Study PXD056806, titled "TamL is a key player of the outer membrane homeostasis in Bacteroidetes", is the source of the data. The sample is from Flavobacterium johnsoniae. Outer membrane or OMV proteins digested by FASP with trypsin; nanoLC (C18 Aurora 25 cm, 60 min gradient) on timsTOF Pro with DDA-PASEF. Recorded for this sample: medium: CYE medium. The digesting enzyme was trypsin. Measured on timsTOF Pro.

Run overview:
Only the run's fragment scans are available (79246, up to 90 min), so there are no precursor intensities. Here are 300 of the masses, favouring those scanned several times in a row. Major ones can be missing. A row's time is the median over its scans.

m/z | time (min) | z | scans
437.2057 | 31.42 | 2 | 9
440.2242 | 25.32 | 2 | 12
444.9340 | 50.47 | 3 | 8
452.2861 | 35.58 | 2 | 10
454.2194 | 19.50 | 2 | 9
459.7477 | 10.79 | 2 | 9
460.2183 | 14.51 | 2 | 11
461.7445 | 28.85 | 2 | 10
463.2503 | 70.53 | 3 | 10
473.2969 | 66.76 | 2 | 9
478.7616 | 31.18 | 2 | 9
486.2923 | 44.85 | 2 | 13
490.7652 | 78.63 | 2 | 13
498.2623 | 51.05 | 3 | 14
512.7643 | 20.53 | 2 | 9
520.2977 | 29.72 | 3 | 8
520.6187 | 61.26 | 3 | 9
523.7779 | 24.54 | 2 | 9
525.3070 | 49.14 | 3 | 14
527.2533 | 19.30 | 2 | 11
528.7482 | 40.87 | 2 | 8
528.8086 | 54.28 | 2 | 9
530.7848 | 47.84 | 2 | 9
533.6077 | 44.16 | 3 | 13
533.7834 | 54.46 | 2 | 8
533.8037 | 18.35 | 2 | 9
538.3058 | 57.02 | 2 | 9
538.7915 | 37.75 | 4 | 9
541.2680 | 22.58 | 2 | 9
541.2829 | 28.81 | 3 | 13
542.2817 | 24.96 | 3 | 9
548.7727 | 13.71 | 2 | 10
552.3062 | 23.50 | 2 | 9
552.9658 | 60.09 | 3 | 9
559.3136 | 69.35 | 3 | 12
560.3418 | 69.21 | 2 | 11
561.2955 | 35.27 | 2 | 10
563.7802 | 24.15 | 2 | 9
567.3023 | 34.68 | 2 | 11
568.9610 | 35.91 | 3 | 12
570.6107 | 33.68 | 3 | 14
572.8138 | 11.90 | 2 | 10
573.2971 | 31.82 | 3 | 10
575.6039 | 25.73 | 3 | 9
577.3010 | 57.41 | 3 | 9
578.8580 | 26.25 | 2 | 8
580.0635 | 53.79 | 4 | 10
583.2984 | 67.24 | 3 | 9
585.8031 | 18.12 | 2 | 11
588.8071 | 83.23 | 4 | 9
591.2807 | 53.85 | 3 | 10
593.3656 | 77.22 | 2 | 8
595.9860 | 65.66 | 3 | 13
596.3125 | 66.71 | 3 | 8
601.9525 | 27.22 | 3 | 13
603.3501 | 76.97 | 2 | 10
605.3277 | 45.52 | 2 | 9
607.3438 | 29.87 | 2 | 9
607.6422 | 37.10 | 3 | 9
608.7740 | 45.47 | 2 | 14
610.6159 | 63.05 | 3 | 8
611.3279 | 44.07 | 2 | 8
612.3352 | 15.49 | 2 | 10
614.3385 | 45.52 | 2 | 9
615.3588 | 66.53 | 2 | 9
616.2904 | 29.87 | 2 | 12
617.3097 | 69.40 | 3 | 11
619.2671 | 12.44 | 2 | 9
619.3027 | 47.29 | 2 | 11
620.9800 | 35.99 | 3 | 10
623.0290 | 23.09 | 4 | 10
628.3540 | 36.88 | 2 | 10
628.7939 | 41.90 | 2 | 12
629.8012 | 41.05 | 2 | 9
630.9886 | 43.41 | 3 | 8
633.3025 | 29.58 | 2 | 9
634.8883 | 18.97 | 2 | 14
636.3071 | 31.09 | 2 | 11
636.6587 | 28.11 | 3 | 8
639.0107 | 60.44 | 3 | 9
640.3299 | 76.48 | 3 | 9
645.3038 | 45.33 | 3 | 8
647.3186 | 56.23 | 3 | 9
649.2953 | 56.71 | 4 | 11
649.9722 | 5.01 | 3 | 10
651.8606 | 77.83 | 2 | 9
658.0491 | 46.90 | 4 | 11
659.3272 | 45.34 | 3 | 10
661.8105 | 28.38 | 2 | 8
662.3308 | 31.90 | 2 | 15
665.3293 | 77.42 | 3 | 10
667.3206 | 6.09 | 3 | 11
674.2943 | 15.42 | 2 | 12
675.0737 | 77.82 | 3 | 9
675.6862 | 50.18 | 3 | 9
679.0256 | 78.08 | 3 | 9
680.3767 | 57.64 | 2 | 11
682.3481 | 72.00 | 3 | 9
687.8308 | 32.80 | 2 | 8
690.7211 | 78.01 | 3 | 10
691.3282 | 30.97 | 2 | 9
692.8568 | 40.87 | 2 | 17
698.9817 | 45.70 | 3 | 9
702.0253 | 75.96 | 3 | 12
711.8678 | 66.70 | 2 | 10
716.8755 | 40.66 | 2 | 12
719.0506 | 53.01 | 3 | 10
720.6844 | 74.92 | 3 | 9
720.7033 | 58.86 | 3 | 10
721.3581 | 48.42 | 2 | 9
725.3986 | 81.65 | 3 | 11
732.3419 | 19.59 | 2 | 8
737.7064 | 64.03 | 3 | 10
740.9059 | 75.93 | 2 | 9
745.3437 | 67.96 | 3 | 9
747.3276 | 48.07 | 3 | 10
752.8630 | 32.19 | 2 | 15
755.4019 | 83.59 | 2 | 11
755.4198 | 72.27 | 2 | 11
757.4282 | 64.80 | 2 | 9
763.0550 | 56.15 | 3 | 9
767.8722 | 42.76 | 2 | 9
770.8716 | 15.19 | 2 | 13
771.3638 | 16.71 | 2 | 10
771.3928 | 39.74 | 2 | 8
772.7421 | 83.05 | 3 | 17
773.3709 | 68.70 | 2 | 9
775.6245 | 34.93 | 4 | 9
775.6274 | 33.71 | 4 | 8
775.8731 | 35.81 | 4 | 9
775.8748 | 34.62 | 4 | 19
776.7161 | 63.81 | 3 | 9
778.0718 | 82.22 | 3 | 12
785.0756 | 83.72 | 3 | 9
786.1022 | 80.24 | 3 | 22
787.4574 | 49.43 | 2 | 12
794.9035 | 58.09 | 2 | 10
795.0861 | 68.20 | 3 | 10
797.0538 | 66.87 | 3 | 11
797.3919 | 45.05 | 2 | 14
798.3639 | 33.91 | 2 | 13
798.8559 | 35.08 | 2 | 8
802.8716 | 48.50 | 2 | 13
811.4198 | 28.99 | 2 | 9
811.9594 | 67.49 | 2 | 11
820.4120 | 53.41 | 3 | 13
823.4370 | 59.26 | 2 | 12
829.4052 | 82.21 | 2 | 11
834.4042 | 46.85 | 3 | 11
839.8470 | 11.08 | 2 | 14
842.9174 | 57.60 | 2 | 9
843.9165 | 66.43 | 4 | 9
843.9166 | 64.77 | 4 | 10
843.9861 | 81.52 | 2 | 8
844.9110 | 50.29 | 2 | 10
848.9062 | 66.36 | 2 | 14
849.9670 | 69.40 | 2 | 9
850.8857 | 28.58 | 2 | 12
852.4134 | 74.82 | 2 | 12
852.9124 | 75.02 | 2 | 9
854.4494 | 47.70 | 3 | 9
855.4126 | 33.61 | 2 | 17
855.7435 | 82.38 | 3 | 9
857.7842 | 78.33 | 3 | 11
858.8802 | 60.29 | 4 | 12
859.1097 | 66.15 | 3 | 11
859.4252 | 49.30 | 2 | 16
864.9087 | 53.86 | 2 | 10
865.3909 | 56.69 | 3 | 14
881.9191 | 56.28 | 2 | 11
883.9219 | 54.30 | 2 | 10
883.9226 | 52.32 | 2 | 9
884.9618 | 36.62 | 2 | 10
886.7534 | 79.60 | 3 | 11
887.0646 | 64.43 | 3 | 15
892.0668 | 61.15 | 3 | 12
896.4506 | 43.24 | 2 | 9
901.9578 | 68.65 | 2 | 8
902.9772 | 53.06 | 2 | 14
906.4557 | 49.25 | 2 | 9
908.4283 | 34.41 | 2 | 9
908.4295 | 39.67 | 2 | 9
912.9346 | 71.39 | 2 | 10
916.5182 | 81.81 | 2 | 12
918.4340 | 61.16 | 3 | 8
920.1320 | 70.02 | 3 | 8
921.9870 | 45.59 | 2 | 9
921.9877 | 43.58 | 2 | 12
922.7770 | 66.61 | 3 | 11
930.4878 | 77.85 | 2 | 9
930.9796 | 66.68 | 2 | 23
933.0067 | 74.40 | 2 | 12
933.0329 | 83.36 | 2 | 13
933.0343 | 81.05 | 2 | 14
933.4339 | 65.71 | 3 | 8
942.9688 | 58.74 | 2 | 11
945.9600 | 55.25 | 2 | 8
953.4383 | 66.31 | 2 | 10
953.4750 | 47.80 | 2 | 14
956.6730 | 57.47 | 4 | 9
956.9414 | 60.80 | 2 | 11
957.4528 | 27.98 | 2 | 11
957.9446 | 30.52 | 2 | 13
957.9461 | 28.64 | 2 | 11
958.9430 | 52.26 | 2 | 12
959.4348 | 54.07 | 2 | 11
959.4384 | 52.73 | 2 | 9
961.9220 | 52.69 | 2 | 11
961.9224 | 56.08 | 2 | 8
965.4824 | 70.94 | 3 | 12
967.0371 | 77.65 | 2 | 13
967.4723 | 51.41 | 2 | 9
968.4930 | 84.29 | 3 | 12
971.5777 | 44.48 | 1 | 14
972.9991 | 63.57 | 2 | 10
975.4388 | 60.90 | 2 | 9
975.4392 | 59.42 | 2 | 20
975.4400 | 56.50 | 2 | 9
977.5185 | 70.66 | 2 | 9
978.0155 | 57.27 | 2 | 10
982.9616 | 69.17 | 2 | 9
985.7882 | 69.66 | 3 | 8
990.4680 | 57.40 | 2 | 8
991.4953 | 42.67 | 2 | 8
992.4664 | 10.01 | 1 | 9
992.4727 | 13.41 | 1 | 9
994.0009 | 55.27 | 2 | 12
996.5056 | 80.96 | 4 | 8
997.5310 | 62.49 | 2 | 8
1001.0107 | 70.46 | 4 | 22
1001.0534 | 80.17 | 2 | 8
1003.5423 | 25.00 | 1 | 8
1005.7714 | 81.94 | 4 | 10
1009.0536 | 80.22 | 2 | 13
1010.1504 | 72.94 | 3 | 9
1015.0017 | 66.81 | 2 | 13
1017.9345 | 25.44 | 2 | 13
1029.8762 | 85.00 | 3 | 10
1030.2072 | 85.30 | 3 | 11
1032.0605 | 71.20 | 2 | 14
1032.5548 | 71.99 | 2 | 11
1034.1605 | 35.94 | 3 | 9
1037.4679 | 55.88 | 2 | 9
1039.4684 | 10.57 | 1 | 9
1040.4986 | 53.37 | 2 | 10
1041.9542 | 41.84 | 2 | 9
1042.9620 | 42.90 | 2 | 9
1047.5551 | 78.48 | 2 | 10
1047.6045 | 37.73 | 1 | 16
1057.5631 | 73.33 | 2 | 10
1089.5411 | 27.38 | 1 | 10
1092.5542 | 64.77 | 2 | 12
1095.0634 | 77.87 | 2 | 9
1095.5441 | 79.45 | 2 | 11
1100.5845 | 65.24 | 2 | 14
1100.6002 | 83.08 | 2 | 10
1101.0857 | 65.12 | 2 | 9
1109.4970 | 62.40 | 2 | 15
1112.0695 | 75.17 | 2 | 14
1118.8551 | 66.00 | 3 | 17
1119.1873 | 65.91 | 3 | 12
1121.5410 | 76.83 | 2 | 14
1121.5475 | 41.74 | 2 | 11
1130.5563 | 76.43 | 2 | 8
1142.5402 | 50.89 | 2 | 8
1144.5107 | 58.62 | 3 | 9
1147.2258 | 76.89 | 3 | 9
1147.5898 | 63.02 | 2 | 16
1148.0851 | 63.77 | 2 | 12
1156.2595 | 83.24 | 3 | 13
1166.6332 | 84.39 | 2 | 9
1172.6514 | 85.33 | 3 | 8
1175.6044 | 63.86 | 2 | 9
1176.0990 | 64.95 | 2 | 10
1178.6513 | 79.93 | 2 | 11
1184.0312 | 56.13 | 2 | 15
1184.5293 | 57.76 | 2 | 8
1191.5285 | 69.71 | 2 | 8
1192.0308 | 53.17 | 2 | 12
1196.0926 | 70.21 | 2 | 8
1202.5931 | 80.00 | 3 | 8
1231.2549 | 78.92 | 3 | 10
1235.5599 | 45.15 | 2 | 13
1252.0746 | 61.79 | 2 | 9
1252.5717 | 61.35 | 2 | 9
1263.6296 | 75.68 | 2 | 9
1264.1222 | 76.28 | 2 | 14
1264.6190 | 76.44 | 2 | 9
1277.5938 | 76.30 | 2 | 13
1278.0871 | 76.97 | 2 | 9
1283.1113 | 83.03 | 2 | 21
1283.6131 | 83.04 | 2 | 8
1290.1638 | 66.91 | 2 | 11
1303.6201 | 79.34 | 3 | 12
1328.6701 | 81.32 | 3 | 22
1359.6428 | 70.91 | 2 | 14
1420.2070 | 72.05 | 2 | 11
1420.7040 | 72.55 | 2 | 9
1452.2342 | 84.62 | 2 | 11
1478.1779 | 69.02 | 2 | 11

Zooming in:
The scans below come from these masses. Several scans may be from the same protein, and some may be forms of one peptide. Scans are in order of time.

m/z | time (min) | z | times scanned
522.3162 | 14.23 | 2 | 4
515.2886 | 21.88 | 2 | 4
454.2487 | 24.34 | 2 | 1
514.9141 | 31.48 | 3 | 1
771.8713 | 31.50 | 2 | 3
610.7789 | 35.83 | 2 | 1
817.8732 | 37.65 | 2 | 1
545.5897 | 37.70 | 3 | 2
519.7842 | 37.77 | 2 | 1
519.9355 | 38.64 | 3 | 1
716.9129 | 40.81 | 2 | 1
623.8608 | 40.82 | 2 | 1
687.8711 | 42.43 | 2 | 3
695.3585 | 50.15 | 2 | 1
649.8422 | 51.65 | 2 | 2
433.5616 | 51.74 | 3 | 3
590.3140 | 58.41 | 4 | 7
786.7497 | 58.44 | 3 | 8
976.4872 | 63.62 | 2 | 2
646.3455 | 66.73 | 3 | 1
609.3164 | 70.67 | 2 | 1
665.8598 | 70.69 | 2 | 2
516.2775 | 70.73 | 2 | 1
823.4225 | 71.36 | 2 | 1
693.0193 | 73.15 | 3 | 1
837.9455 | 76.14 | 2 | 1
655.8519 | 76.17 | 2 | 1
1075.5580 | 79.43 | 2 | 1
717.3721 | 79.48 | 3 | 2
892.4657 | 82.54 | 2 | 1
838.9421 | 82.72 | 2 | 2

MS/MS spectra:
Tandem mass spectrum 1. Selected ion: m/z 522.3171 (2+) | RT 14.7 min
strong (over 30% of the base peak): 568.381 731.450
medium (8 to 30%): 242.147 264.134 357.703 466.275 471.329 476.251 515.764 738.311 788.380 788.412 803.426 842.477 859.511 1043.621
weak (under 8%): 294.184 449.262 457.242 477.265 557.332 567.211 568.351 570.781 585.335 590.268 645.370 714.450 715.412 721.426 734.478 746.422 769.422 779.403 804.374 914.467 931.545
Candidate: LAQYPPVKK
Reliability: near certain
Identified fragments: 294.184 internal-PPV; 449.262 b8^2+; 457.242 internal-YPPV; 471.329 y4; 476.251 b4; 568.381 y5; 731.450 y6; 769.422 b7; 842.477 y7-17; 859.511 y7; 1043.621 precursor

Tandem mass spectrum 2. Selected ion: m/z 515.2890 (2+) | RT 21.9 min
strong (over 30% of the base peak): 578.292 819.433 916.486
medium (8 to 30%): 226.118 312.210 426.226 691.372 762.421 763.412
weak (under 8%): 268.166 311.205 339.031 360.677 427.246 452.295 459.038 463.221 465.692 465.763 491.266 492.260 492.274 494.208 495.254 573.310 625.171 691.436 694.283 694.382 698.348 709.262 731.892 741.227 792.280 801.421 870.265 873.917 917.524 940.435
Candidate: IPGALSSGTAR
Reliability: near certain
Identified fragments: 226.118 internal-PGA; 268.166 b3; 452.295 b5; 491.266 y5; 578.292 y6; 691.372 y7; 762.421 y8; 801.421 y9-18; 819.433 y9; 916.486 y10

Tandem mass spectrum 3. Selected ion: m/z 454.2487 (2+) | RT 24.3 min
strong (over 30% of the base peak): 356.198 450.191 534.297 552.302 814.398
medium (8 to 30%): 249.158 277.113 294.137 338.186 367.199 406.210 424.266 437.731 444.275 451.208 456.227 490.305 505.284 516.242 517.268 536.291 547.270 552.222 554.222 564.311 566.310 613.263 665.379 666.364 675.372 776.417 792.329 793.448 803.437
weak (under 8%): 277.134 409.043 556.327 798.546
Candidate: NQIEYIK
Reliability: very likely
Identified fragments: 338.186 b3-18; 356.198 b3; 534.297 y4-18; 552.302 y4; 665.379 y5; 776.417 y6-17; 793.448 y6

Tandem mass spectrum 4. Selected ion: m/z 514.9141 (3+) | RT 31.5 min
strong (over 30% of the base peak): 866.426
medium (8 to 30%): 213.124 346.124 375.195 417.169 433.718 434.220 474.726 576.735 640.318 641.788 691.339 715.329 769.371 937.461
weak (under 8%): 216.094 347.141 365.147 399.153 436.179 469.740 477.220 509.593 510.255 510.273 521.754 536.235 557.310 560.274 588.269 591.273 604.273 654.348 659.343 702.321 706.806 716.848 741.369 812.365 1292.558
Candidate: LFTDEAPDSYKEK
Reliability: near certain
Identified fragments: 346.124 internal-TDE; 433.718 y7^2+; 477.220 y12^3+; 588.269 b5-18; 591.273 y10^2+; 641.788 y11^2+; 654.348 y5; 706.806 y12-17^2+; 715.329 y12^2+; 769.371 y6; 866.426 y7; 937.461 y8

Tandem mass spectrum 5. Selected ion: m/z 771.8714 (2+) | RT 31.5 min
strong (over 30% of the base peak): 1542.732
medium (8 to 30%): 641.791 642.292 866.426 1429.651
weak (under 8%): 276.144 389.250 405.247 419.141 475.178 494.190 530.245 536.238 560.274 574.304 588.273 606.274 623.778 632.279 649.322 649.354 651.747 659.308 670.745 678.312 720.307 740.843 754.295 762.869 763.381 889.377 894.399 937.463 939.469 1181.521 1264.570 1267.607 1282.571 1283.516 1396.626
The same neutral mass as scan 4, at another charge and at about the same time. Shared peaks include scan 4's y7, y8 and y11^2+.
Candidate: LFTDEAPDSYKEK
Reliability: near certain
Identified fragments: 588.273 b5-18; 606.274 b5; 641.791 y11^2+; 659.308 b6-18; 762.869 precursor-18^2+; 866.426 y7; 889.377 b8; 937.463 y8; 1181.521 y10; 1264.570 y11-18; 1267.607 b11; 1282.571 y11; 1396.626 b12; 1429.651 y12; 1542.732 precursor

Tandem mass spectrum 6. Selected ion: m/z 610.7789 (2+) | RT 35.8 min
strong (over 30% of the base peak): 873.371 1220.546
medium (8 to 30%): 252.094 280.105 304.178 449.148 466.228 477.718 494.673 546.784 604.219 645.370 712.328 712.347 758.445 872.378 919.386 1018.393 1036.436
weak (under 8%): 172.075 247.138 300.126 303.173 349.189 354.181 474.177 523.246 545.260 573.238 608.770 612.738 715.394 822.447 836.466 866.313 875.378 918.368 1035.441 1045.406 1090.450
Candidate: GKYC[Carbamidomethyl]FFDQR
Reliability: very likely
Identified fragments: 303.173 y2; 349.189 b3; 712.347 y5; 872.378 y6; 1035.441 y7

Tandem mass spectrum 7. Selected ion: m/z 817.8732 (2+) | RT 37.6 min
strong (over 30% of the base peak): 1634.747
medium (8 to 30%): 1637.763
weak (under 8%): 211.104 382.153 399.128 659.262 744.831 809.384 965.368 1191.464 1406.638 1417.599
Candidate: IDDWEMREDVQAK
Reliability: very likely
Identified fragments: 211.104 b2-18; 659.262 b5; 744.831 b12^2+; 1406.638 y11; 1417.599 b11; 1634.747 precursor

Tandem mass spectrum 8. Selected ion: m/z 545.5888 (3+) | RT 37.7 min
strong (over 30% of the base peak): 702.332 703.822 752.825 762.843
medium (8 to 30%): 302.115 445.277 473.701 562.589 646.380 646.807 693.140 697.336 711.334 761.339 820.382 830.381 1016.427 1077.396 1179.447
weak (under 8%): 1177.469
Candidate: IDDWEMREDVQAK
Reliability: very likely
Identified fragments: 302.115 internal-DW; 445.277 y4; 473.701 b7^2+; 703.822 y11^2+; 752.825 y12-17^2+; 761.339 y12^2+

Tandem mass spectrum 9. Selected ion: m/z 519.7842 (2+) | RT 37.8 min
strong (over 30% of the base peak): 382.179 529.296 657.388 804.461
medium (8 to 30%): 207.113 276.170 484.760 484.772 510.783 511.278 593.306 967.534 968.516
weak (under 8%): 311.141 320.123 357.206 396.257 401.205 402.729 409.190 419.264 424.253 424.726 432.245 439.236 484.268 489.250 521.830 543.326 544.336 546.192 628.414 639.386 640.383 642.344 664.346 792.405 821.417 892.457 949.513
Candidate: AYFKPGIDK
Reliability: near certain
Identified fragments: 207.113 a2; 276.170 internal-FK; 311.141 internal-YF; 382.179 b3; 402.729 y7^2+; 432.245 y4; 439.236 internal-YFK; 484.268 y8^2+; 510.783 precursor-18^2+; 511.278 precursor-17^2+; 529.296 y5; 639.386 y6-18; 657.388 y6; 664.346 b6; 804.461 y7; 892.457 b8; 949.513 y8-18; 967.534 y8

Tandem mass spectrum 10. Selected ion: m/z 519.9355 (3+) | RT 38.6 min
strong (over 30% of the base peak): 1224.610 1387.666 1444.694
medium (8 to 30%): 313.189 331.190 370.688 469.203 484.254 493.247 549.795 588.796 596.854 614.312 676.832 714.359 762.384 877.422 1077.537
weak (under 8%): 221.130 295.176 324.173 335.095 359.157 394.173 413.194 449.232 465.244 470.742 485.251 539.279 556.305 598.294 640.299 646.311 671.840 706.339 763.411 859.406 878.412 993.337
Candidate: LGYFTVDKDSTPSK
Reliability: very likely
Identified fragments: 313.189 y3-18; 359.157 internal-DKD; 469.203 internal-GYFT; 539.279 y10^2+; 706.339 b13^2+; 762.384 y7; 859.406 y8-18; 877.422 y8; 1077.537 y10; 1224.610 y11; 1387.666 y12; 1444.694 y13

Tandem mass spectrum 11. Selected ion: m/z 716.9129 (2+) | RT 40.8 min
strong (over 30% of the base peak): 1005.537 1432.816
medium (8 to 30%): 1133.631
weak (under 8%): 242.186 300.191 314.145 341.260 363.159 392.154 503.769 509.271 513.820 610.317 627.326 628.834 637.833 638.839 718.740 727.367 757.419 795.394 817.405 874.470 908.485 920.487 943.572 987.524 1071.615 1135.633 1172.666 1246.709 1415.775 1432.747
Candidate: SVLKPIGQTFTNK
Reliability: near certain
Identified fragments: 300.191 b3; 509.271 y4; 610.317 y5; 795.394 y7; 908.485 y8; 987.524 y9-18; 1005.537 y9; 1071.615 b10; 1133.631 y10; 1172.666 b11; 1246.709 y11; 1432.816 precursor

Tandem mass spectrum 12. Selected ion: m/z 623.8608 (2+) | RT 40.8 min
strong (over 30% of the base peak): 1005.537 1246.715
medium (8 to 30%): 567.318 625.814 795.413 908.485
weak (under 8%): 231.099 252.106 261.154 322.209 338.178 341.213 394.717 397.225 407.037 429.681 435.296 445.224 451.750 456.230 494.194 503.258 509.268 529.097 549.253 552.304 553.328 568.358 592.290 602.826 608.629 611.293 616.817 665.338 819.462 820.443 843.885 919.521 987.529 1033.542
Compared with scan 11, the neutral mass is about 186.10 Da lighter. The peaks in common include scan 11's y4, y7, y8 and y9.
Candidate: LKPIGQTFTNK
Reliability: near certain
Identified fragments: 261.154 y2; 322.209 b3-17; 435.296 b4-17; 509.268 y4; 567.318 y10^2+; 795.413 y7; 908.485 y8; 987.529 y9-18; 1005.537 y9; 1246.715 precursor

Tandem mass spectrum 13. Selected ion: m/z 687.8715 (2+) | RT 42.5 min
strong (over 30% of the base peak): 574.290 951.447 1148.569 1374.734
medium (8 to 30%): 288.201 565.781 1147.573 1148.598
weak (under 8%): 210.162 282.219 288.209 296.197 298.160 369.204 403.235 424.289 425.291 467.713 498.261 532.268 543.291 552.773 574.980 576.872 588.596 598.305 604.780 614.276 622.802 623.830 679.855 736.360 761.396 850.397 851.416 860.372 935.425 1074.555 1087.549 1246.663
Candidate: KVPVTNGFEDLR
Reliability: near certain
Identified fragments: 210.162 b2-18; 288.201 y2; 296.197 internal-VPV; 403.235 y3; 424.289 b4; 467.713 y8-17^2+; 532.268 y4; 565.781 y10-17^2+; 574.290 y10^2+; 623.830 y11^2+; 736.360 y6; 850.397 y7; 951.447 y8; 1087.549 b10; 1147.573 y10; 1246.663 y11; 1374.734 precursor

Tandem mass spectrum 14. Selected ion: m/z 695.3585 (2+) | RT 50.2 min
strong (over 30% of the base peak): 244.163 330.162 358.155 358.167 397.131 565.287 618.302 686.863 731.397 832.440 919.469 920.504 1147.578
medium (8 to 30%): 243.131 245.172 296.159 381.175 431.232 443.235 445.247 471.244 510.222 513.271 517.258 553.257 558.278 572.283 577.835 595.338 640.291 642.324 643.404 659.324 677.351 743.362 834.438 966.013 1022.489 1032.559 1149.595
Candidate: LEDLSTITSADPK
Reliability: near certain
Identified fragments: 243.131 b2; 244.163 y2; 330.162 a3; 358.155 b3; 471.244 b4; 517.258 y5; 558.278 b5; 565.287 y11-18^2+; 618.302 y6; 659.324 b6; 731.397 y7; 832.440 y8; 919.469 y9; 1032.559 y10; 1147.578 y11

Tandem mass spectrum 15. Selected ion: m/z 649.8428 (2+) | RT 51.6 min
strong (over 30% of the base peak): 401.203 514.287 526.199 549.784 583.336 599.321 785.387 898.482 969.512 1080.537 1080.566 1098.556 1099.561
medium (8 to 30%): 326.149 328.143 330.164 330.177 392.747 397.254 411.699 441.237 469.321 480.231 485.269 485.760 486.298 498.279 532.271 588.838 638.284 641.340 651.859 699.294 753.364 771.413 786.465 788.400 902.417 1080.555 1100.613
Candidate: TVEAISDWHIK
Reliability: near certain
Identified fragments: 330.164 b3; 397.254 y3; 401.203 b4; 441.237 y7-17^2+; 485.269 y8^2+; 514.287 b5; 549.784 y9^2+; 583.336 y4; 599.321 y10^2+; 641.340 precursor-17^2+; 785.387 y6; 898.482 y7; 902.417 b8; 969.512 y8; 1080.555 y9-18; 1098.556 y9

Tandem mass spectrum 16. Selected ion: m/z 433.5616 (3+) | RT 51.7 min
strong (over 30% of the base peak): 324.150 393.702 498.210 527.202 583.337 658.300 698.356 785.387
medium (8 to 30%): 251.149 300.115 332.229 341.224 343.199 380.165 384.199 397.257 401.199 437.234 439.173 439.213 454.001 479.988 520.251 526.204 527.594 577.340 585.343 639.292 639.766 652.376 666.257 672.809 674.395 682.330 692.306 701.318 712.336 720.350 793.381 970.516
Same neutral mass as scan 15, in a different charge state and at about the same time. The peaks in common include scan 15's b4, y3, y4 and y6.
Candidate: TVEAISDWHIK
Reliability: near certain
Identified fragments: 384.199 y6-18^2+; 397.257 y3; 401.199 b4; 439.173 internal-DWH; 520.251 b9^2+; 526.204 internal-SDWH; 583.337 y4; 698.356 y5; 785.387 y6

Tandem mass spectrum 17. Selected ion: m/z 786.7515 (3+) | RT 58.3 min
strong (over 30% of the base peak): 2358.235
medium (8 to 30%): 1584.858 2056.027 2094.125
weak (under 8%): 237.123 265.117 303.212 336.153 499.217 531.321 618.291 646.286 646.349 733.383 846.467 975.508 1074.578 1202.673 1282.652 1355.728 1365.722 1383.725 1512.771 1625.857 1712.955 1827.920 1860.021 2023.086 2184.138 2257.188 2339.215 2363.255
Candidate: TYAYFKPGIDKVEISDLDKR
Reliability: near certain
Identified fragments: 237.123 a2; 265.117 b2; 303.212 y2; 336.153 b3; 499.217 b4; 531.321 y4; 618.291 a5; 646.286 b5; 646.349 y5; 733.383 y6; 846.467 y7; 975.508 y8; 1074.578 y9; 1202.673 y10; 1355.728 a12; 1365.722 b12-18; 1383.725 b12; 1512.771 b13; 1584.858 y14; 1625.857 b14; 1712.955 y15; 1827.920 b16; 1860.021 y16; 2023.086 y17; 2056.027 b18; 2094.125 y18; 2184.138 b19; 2257.188 y19; 2358.235 precursor

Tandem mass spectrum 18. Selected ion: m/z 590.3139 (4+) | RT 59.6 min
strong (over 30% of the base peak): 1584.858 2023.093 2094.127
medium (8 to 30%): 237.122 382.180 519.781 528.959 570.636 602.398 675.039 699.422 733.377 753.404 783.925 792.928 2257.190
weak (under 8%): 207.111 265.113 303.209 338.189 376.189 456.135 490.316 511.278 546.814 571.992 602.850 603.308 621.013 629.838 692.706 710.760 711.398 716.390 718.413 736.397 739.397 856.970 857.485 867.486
The same neutral mass as scan 17, in a different charge state. Shared peaks include scan 17's y2, y6, y14, y17, y18 and y19.
Candidate: TYAYFKPGIDKVEISDLDKR
Reliability: very likely
Identified fragments: 237.122 a2; 303.209 y2; 528.959 y14^3+; 675.039 y17^3+; 733.377 y6; 783.925 y14-18^2+; 792.928 y14^2+; 856.970 y15^2+; 1584.858 y14; 2023.093 y17; 2094.127 y18; 2257.190 y19

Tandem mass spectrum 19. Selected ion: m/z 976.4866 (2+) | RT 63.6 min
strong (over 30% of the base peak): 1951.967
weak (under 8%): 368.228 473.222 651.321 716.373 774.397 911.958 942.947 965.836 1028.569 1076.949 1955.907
Candidate: ELYIEREDFLEEAPAK
Reliability: toss-up
Identified fragments: 368.228 y4-18; 911.958 y15^2+; 1951.967 precursor

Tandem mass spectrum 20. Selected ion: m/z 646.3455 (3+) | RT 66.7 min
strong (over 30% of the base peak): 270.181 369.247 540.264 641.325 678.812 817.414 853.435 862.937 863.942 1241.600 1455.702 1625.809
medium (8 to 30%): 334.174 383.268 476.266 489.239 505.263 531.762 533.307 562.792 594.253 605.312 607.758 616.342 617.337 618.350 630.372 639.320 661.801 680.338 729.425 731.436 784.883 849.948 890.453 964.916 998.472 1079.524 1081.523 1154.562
Candidate: VIVGIVDSGVDIEHEDLK
Reliability: near certain
Identified fragments: 270.181 internal-IVG; 369.247 b4; 540.264 y9-18^2+; 641.325 y5; 678.812 y12^2+; 784.883 y14^2+; 862.937 y16^2+; 998.472 y8; 1079.524 y9-18; 1154.562 y10; 1241.600 y11; 1455.702 y13; 1625.809 y15

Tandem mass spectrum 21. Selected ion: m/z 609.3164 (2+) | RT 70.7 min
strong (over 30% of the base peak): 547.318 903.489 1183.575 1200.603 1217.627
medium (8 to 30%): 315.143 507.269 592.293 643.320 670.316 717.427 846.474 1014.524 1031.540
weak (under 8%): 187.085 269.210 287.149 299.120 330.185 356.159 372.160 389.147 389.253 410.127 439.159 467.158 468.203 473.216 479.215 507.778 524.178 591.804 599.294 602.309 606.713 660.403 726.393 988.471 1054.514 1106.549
Candidate: WQGEGLGTLTR
Reliability: toss-up
Could also be: WQGEGIGTLTR (toss-up)
The sequence fits with Ile and with Leu.
Identified fragments (best match): 287.149 a2; 315.143 b2; 372.160 b3; 389.253 y3; 507.269 y10-18^2+; 547.318 y5; 660.403 y6; 717.427 y7; 846.474 y8; 903.489 y9; 1014.524 y10-17; 1031.540 y10; 1217.627 precursor

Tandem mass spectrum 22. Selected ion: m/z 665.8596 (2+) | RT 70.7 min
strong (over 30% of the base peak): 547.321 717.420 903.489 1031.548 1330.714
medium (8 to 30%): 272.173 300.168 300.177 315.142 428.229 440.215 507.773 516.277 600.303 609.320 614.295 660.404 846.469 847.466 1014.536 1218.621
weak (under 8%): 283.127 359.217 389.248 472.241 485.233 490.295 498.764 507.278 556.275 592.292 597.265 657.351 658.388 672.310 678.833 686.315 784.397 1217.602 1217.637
Candidate: IWQGEGLGTLTR
Reliability: toss-up
Could also be: IWQGEGIGTLTR (toss-up)
The sequence fits with Ile and with Leu.
Identified fragments (best match): 272.173 a2; 300.168 b2; 315.142 internal-WQ; 359.217 y7^2+; 389.248 y3; 428.229 b3; 490.295 y4; 507.278 y10-18^2+; 516.277 y10^2+; 547.321 y5; 597.265 b5-17; 600.303 y11-18^2+; 609.320 y11^2+; 614.295 b5; 657.351 precursor-17^2+; 660.404 y6; 717.420 y7; 784.397 b7; 846.469 y8; 903.489 y9; 1014.536 y10-17; 1031.548 y10; 1217.637 y11; 1330.714 precursor

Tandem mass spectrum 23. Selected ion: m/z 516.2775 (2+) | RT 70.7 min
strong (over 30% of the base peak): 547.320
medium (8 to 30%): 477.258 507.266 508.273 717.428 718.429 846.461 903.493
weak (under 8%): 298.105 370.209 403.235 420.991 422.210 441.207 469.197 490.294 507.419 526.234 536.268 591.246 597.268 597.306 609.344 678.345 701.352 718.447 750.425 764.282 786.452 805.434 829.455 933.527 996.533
Candidate: QGEGLGTLTR
Reliability: toss-up
Could also be: QGEGIGTLTR (toss-up)
The sequence fits with Ile and with Leu.
Identified fragments (best match): 298.105 b3-17; 490.294 y4; 507.266 precursor-18^2+; 547.320 y5; 717.428 y7; 829.455 y8-17; 846.461 y8; 903.493 y9

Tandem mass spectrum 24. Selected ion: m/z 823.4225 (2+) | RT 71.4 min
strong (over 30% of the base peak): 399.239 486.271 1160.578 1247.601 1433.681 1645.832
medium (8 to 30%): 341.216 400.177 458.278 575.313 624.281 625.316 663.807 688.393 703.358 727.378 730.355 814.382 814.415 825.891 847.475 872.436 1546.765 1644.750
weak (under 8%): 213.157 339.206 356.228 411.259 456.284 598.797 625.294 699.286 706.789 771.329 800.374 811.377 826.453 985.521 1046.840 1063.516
Candidate: VLWSPGC[Carbamidomethyl]GTLSEIAR
Reliability: near certain
Identified fragments: 213.157 b2; 399.239 b3; 458.278 a4; 486.271 b4; 575.313 y5; 688.393 y6; 800.374 b7; 814.415 precursor-18^2+; 1063.516 y10; 1160.578 y11; 1247.601 y12; 1433.681 y13; 1546.765 y14; 1645.832 precursor

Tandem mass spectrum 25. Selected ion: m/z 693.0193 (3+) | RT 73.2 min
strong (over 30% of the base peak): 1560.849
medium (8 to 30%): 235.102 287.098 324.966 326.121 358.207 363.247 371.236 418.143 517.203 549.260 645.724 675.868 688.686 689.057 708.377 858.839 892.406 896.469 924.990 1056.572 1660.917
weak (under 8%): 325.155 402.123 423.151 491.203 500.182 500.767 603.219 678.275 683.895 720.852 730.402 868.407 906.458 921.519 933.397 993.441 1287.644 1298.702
Candidate: DNGMVPLFFHSDIELSKK
Reliability: very likely
Identified fragments: 287.098 b3; 418.143 b4; 500.182 b5-17; 517.203 b5; 675.868 y11^2+; 1056.572 y9; 1560.849 y13

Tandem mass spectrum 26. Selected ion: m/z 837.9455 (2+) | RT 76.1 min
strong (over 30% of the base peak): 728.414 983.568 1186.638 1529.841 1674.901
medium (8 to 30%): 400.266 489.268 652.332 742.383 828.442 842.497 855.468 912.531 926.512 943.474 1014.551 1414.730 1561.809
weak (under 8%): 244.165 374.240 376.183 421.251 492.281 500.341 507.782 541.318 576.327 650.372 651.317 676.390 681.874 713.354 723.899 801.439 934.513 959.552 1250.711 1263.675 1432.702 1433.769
Candidate: LFLDPYAIHFVDPK
Reliability: near certain
Identified fragments: 244.165 y2; 374.240 b3; 376.183 internal-FLD; 489.268 b4; 651.317 y11^2+; 742.383 y6; 855.468 y7; 926.512 y8; 1186.638 y10; 1414.730 y12; 1561.809 y13

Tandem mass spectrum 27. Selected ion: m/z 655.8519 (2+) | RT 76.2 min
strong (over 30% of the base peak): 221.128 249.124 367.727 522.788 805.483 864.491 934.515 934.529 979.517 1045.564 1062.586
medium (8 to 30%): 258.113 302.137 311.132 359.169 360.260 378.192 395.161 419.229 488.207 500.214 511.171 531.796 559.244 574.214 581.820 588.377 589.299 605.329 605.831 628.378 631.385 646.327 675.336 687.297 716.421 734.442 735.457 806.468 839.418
Candidate: TFQEAFDLVLK
Reliability: near certain
Identified fragments: 221.128 a2; 249.124 b2; 359.169 b3-18; 367.727 y6^2+; 522.788 y9-18^2+; 531.796 y9^2+; 605.329 y10^2+; 734.442 y6; 805.483 y7; 934.529 y8; 1045.564 y9-17; 1062.586 y9

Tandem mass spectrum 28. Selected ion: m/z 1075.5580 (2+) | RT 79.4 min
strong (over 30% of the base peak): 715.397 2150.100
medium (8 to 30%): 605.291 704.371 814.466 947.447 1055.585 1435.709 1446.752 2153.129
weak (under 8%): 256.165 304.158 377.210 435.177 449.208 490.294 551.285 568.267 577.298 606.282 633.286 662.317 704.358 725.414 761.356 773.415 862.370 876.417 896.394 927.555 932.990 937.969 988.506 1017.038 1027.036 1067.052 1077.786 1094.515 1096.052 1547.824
Candidate: VADYGVVGDAFEIVPQLTEK
Reliability: near certain
Identified fragments: 256.165 internal-GVV; 377.210 y3; 449.208 b4; 490.294 y4; 577.298 a6; 605.291 b6; 704.358 b7; 715.397 y6; 773.415 y14^2+; 814.466 y7; 876.417 b9; 927.555 y8; 932.990 y17^2+; 947.447 b10; 1067.052 precursor-17^2+; 1094.515 b11; 1435.709 b14; 1446.752 y13; 2150.100 precursor

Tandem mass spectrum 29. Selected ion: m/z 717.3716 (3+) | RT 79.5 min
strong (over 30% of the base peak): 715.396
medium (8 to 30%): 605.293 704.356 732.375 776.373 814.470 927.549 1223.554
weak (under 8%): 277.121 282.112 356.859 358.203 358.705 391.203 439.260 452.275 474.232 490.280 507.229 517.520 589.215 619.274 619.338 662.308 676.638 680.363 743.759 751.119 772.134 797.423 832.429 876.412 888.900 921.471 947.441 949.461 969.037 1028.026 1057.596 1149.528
The same neutral mass as scan 28, at another charge and at about the same time. The peaks in common include that scan's b6, b7, b9, b10, y6, y7 and y8.
Candidate: VADYGVVGDAFEIVPQLTEK
Reliability: very likely
Identified fragments: 358.203 y6^2+; 490.280 y4; 605.293 b6; 704.356 b7; 715.396 y6; 814.470 y7; 876.412 b9; 927.549 y8; 947.441 b10; 1223.554 b12

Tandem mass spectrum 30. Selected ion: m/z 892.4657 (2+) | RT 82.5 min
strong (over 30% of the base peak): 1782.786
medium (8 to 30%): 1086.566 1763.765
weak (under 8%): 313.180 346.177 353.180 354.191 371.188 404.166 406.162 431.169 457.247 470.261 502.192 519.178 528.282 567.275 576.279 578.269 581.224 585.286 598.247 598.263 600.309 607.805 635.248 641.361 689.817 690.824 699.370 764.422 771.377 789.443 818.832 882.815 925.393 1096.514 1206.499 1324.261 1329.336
Candidate: EQIVDLPSNFLAYFK
Reliability: near certain
Identified fragments: 353.180 b3-18; 371.188 b3; 457.247 y3; 470.261 b4; 528.282 y4; 567.275 b5-18; 585.286 b5; 641.361 y5; 1086.566 y9

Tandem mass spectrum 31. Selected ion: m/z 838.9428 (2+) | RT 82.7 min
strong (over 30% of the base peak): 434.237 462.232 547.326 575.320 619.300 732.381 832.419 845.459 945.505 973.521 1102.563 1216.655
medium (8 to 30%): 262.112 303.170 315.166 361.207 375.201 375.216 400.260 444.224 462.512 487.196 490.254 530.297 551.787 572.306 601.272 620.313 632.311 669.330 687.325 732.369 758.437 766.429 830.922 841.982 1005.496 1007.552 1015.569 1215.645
Candidate: SLNFIEQIIEEDVK
Reliability: near certain
Identified fragments: 315.166 b3; 361.207 y3; 375.201 internal-LNF; 434.237 a4; 444.224 b4-18; 462.232 b4; 490.254 y4; 547.326 a5; 551.787 y9^2+; 575.320 b5; 619.300 y5; 687.325 b6-17; 732.381 y6; 832.419 b7; 845.459 y7; 945.505 b8; 973.521 y8; 1102.563 y9; 1215.645 y10; 1216.655 y10 isotope

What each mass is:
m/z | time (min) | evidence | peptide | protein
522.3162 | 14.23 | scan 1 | LAQYPPVKK | DUF4136 domain-containing protein (A0A1M6S526)
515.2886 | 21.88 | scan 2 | IPGALSSGTAR | S-adenosyl-L-methionine-dependent methyltransferase (A5FIW1)
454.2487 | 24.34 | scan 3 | NQIEYIK | fabV
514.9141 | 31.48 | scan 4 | LFTDEAPDSYKEK | Glutamine--tRNA ligase (A5FL79)
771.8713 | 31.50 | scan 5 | LFTDEAPDSYKEK | Glutamine--tRNA ligase (A5FL79)
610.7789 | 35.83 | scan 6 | GKYC[Carbamidomethyl]FFDQR | WavE lipopolysaccharide synthesis (A5FN41)
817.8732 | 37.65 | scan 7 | IDDWEMREDVQAK | fabV
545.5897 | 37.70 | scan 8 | IDDWEMREDVQAK | fabV
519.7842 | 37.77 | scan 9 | AYFKPGIDK | DUF4136 domain-containing protein (A0A1M6S526)
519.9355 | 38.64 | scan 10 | LGYFTVDKDSTPSK | Glutamine--tRNA ligase (A5FL79)
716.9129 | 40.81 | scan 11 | SVLKPIGQTFTNK | fabV
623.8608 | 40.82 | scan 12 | LKPIGQTFTNK | fabV
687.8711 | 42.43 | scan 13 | KVPVTNGFEDLR | Vitamin K epoxide reductase domain-containing protein (A5FKE9)
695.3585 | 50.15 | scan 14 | LEDLSTITSADPK | Peptidase families S8 and S53, subtilisin, kexin, sedolisin (A5FKP7)
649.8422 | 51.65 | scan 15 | TVEAISDWHIK | Vitamin K epoxide reductase domain-containing protein (A5FKE9)
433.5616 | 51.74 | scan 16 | TVEAISDWHIK | Vitamin K epoxide reductase domain-containing protein (A5FKE9)
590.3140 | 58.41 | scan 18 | TYAYFKPGIDKVEISDLDKR | DUF4136 domain-containing protein (A0A1M6S526)
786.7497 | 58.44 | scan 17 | TYAYFKPGIDKVEISDLDKR | DUF4136 domain-containing protein (A0A1M6S526)
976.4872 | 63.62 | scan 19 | ELYIEREDFLEEAPAK (uncertain) | Glutamine--tRNA ligase (A5FL79), if the peptide is right
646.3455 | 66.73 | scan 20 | VIVGIVDSGVDIEHEDLK | Peptidase families S8 and S53, subtilisin, kexin, sedolisin (A5FKP7)
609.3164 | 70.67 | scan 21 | WQGEGLGTLTR (I or L uncertain) | DUF4136 domain-containing protein (A0A1M6S526)
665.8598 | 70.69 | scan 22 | IWQGEGLGTLTR (I or L uncertain) | DUF4136 domain-containing protein (A0A1M6S526)
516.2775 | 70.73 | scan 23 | QGEGLGTLTR (I or L uncertain) | DUF4136 domain-containing protein (A0A1M6S526)
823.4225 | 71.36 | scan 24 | VLWSPGC[Carbamidomethyl]GTLSEIAR | 2-dehydro-3-deoxyphosphogluconate aldolase / (4S)-4-hydroxy-2-oxoglutarate aldolase (A0A1M6YIA2)
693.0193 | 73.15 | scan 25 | DNGMVPLFFHSDIELSKK | 2-dehydro-3-deoxyphosphogluconate aldolase / (4S)-4-hydroxy-2-oxoglutarate aldolase (A0A1M6YIA2)
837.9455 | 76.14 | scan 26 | LFLDPYAIHFVDPK | S-adenosyl-L-methionine-dependent methyltransferase (A5FIW1)
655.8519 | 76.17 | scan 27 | TFQEAFDLVLK | Vitamin K epoxide reductase domain-containing protein (A5FKE9)
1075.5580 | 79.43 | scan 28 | VADYGVVGDAFEIVPQLTEK | Electron transfer flavoprotein, alpha subunit (A5FJW0)
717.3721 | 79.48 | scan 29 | VADYGVVGDAFEIVPQLTEK | Electron transfer flavoprotein, alpha subunit (A5FJW0)
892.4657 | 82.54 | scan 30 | EQIVDLPSNFLAYFK | Vitamin K epoxide reductase domain-containing protein (A5FKE9)
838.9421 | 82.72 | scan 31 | SLNFIEQIIEEDVK | Glutamine--tRNA ligase (A5FL79)

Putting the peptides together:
- Scans 1, 9, 17, 18, 21, 22 and 23: 6 peptides of DUF4136 domain-containing protein (SAMN05444388_11386, A0A1M6S526). These scans cover residues 38-57, 142-153 and 170-178 of its 178 residues.
- Scans 2 and 26: 2 peptides of S-adenosyl-L-methionine-dependent methyltransferase (Fjoh_1821, A5FIW1). These scans cover residues 29-42 and 67-77 of its 291 residues.
- Scans 3, 7, 8, 11 and 12: 4 peptides of Enoyl-[acyl-carrier-protein] reductase [NADH] (fabV, A5FE91). These scans cover residues 26-32, 154-166 and 331-343 of its 396 residues.
- Scans 4, 5, 10 and 31: 3 peptides of Glutamine--tRNA ligase (Fjoh_1012, A5FL79). These scans cover residues 7-20, 480-492 and 528-541 of its 705 residues. Scan 19 may belong here too.
- Scans 13, 15, 16, 27 and 30: 4 peptides of Vitamin K epoxide reductase domain-containing protein (Fjoh_1294, A5FKE9). These scans cover residues 56-70, 344-355, 382-392 and 432-442 of its 482 residues.
- Scans 14 and 20: 2 peptides of Peptidase families S8 and S53, subtilisin, kexin, sedolisin (Fjoh_1190, A5FKP7). These scans cover residues 86-103 and 201-213 of its 544 residues.
- Scans 24 and 25: 2 peptides of 2-dehydro-3-deoxyphosphogluconate aldolase / (4S)-4-hydroxy-2-oxoglutarate aldolase (SAMN05444388_10715, A0A1M6YIA2). These scans cover residues 15-32 and 114-128 of its 222 residues.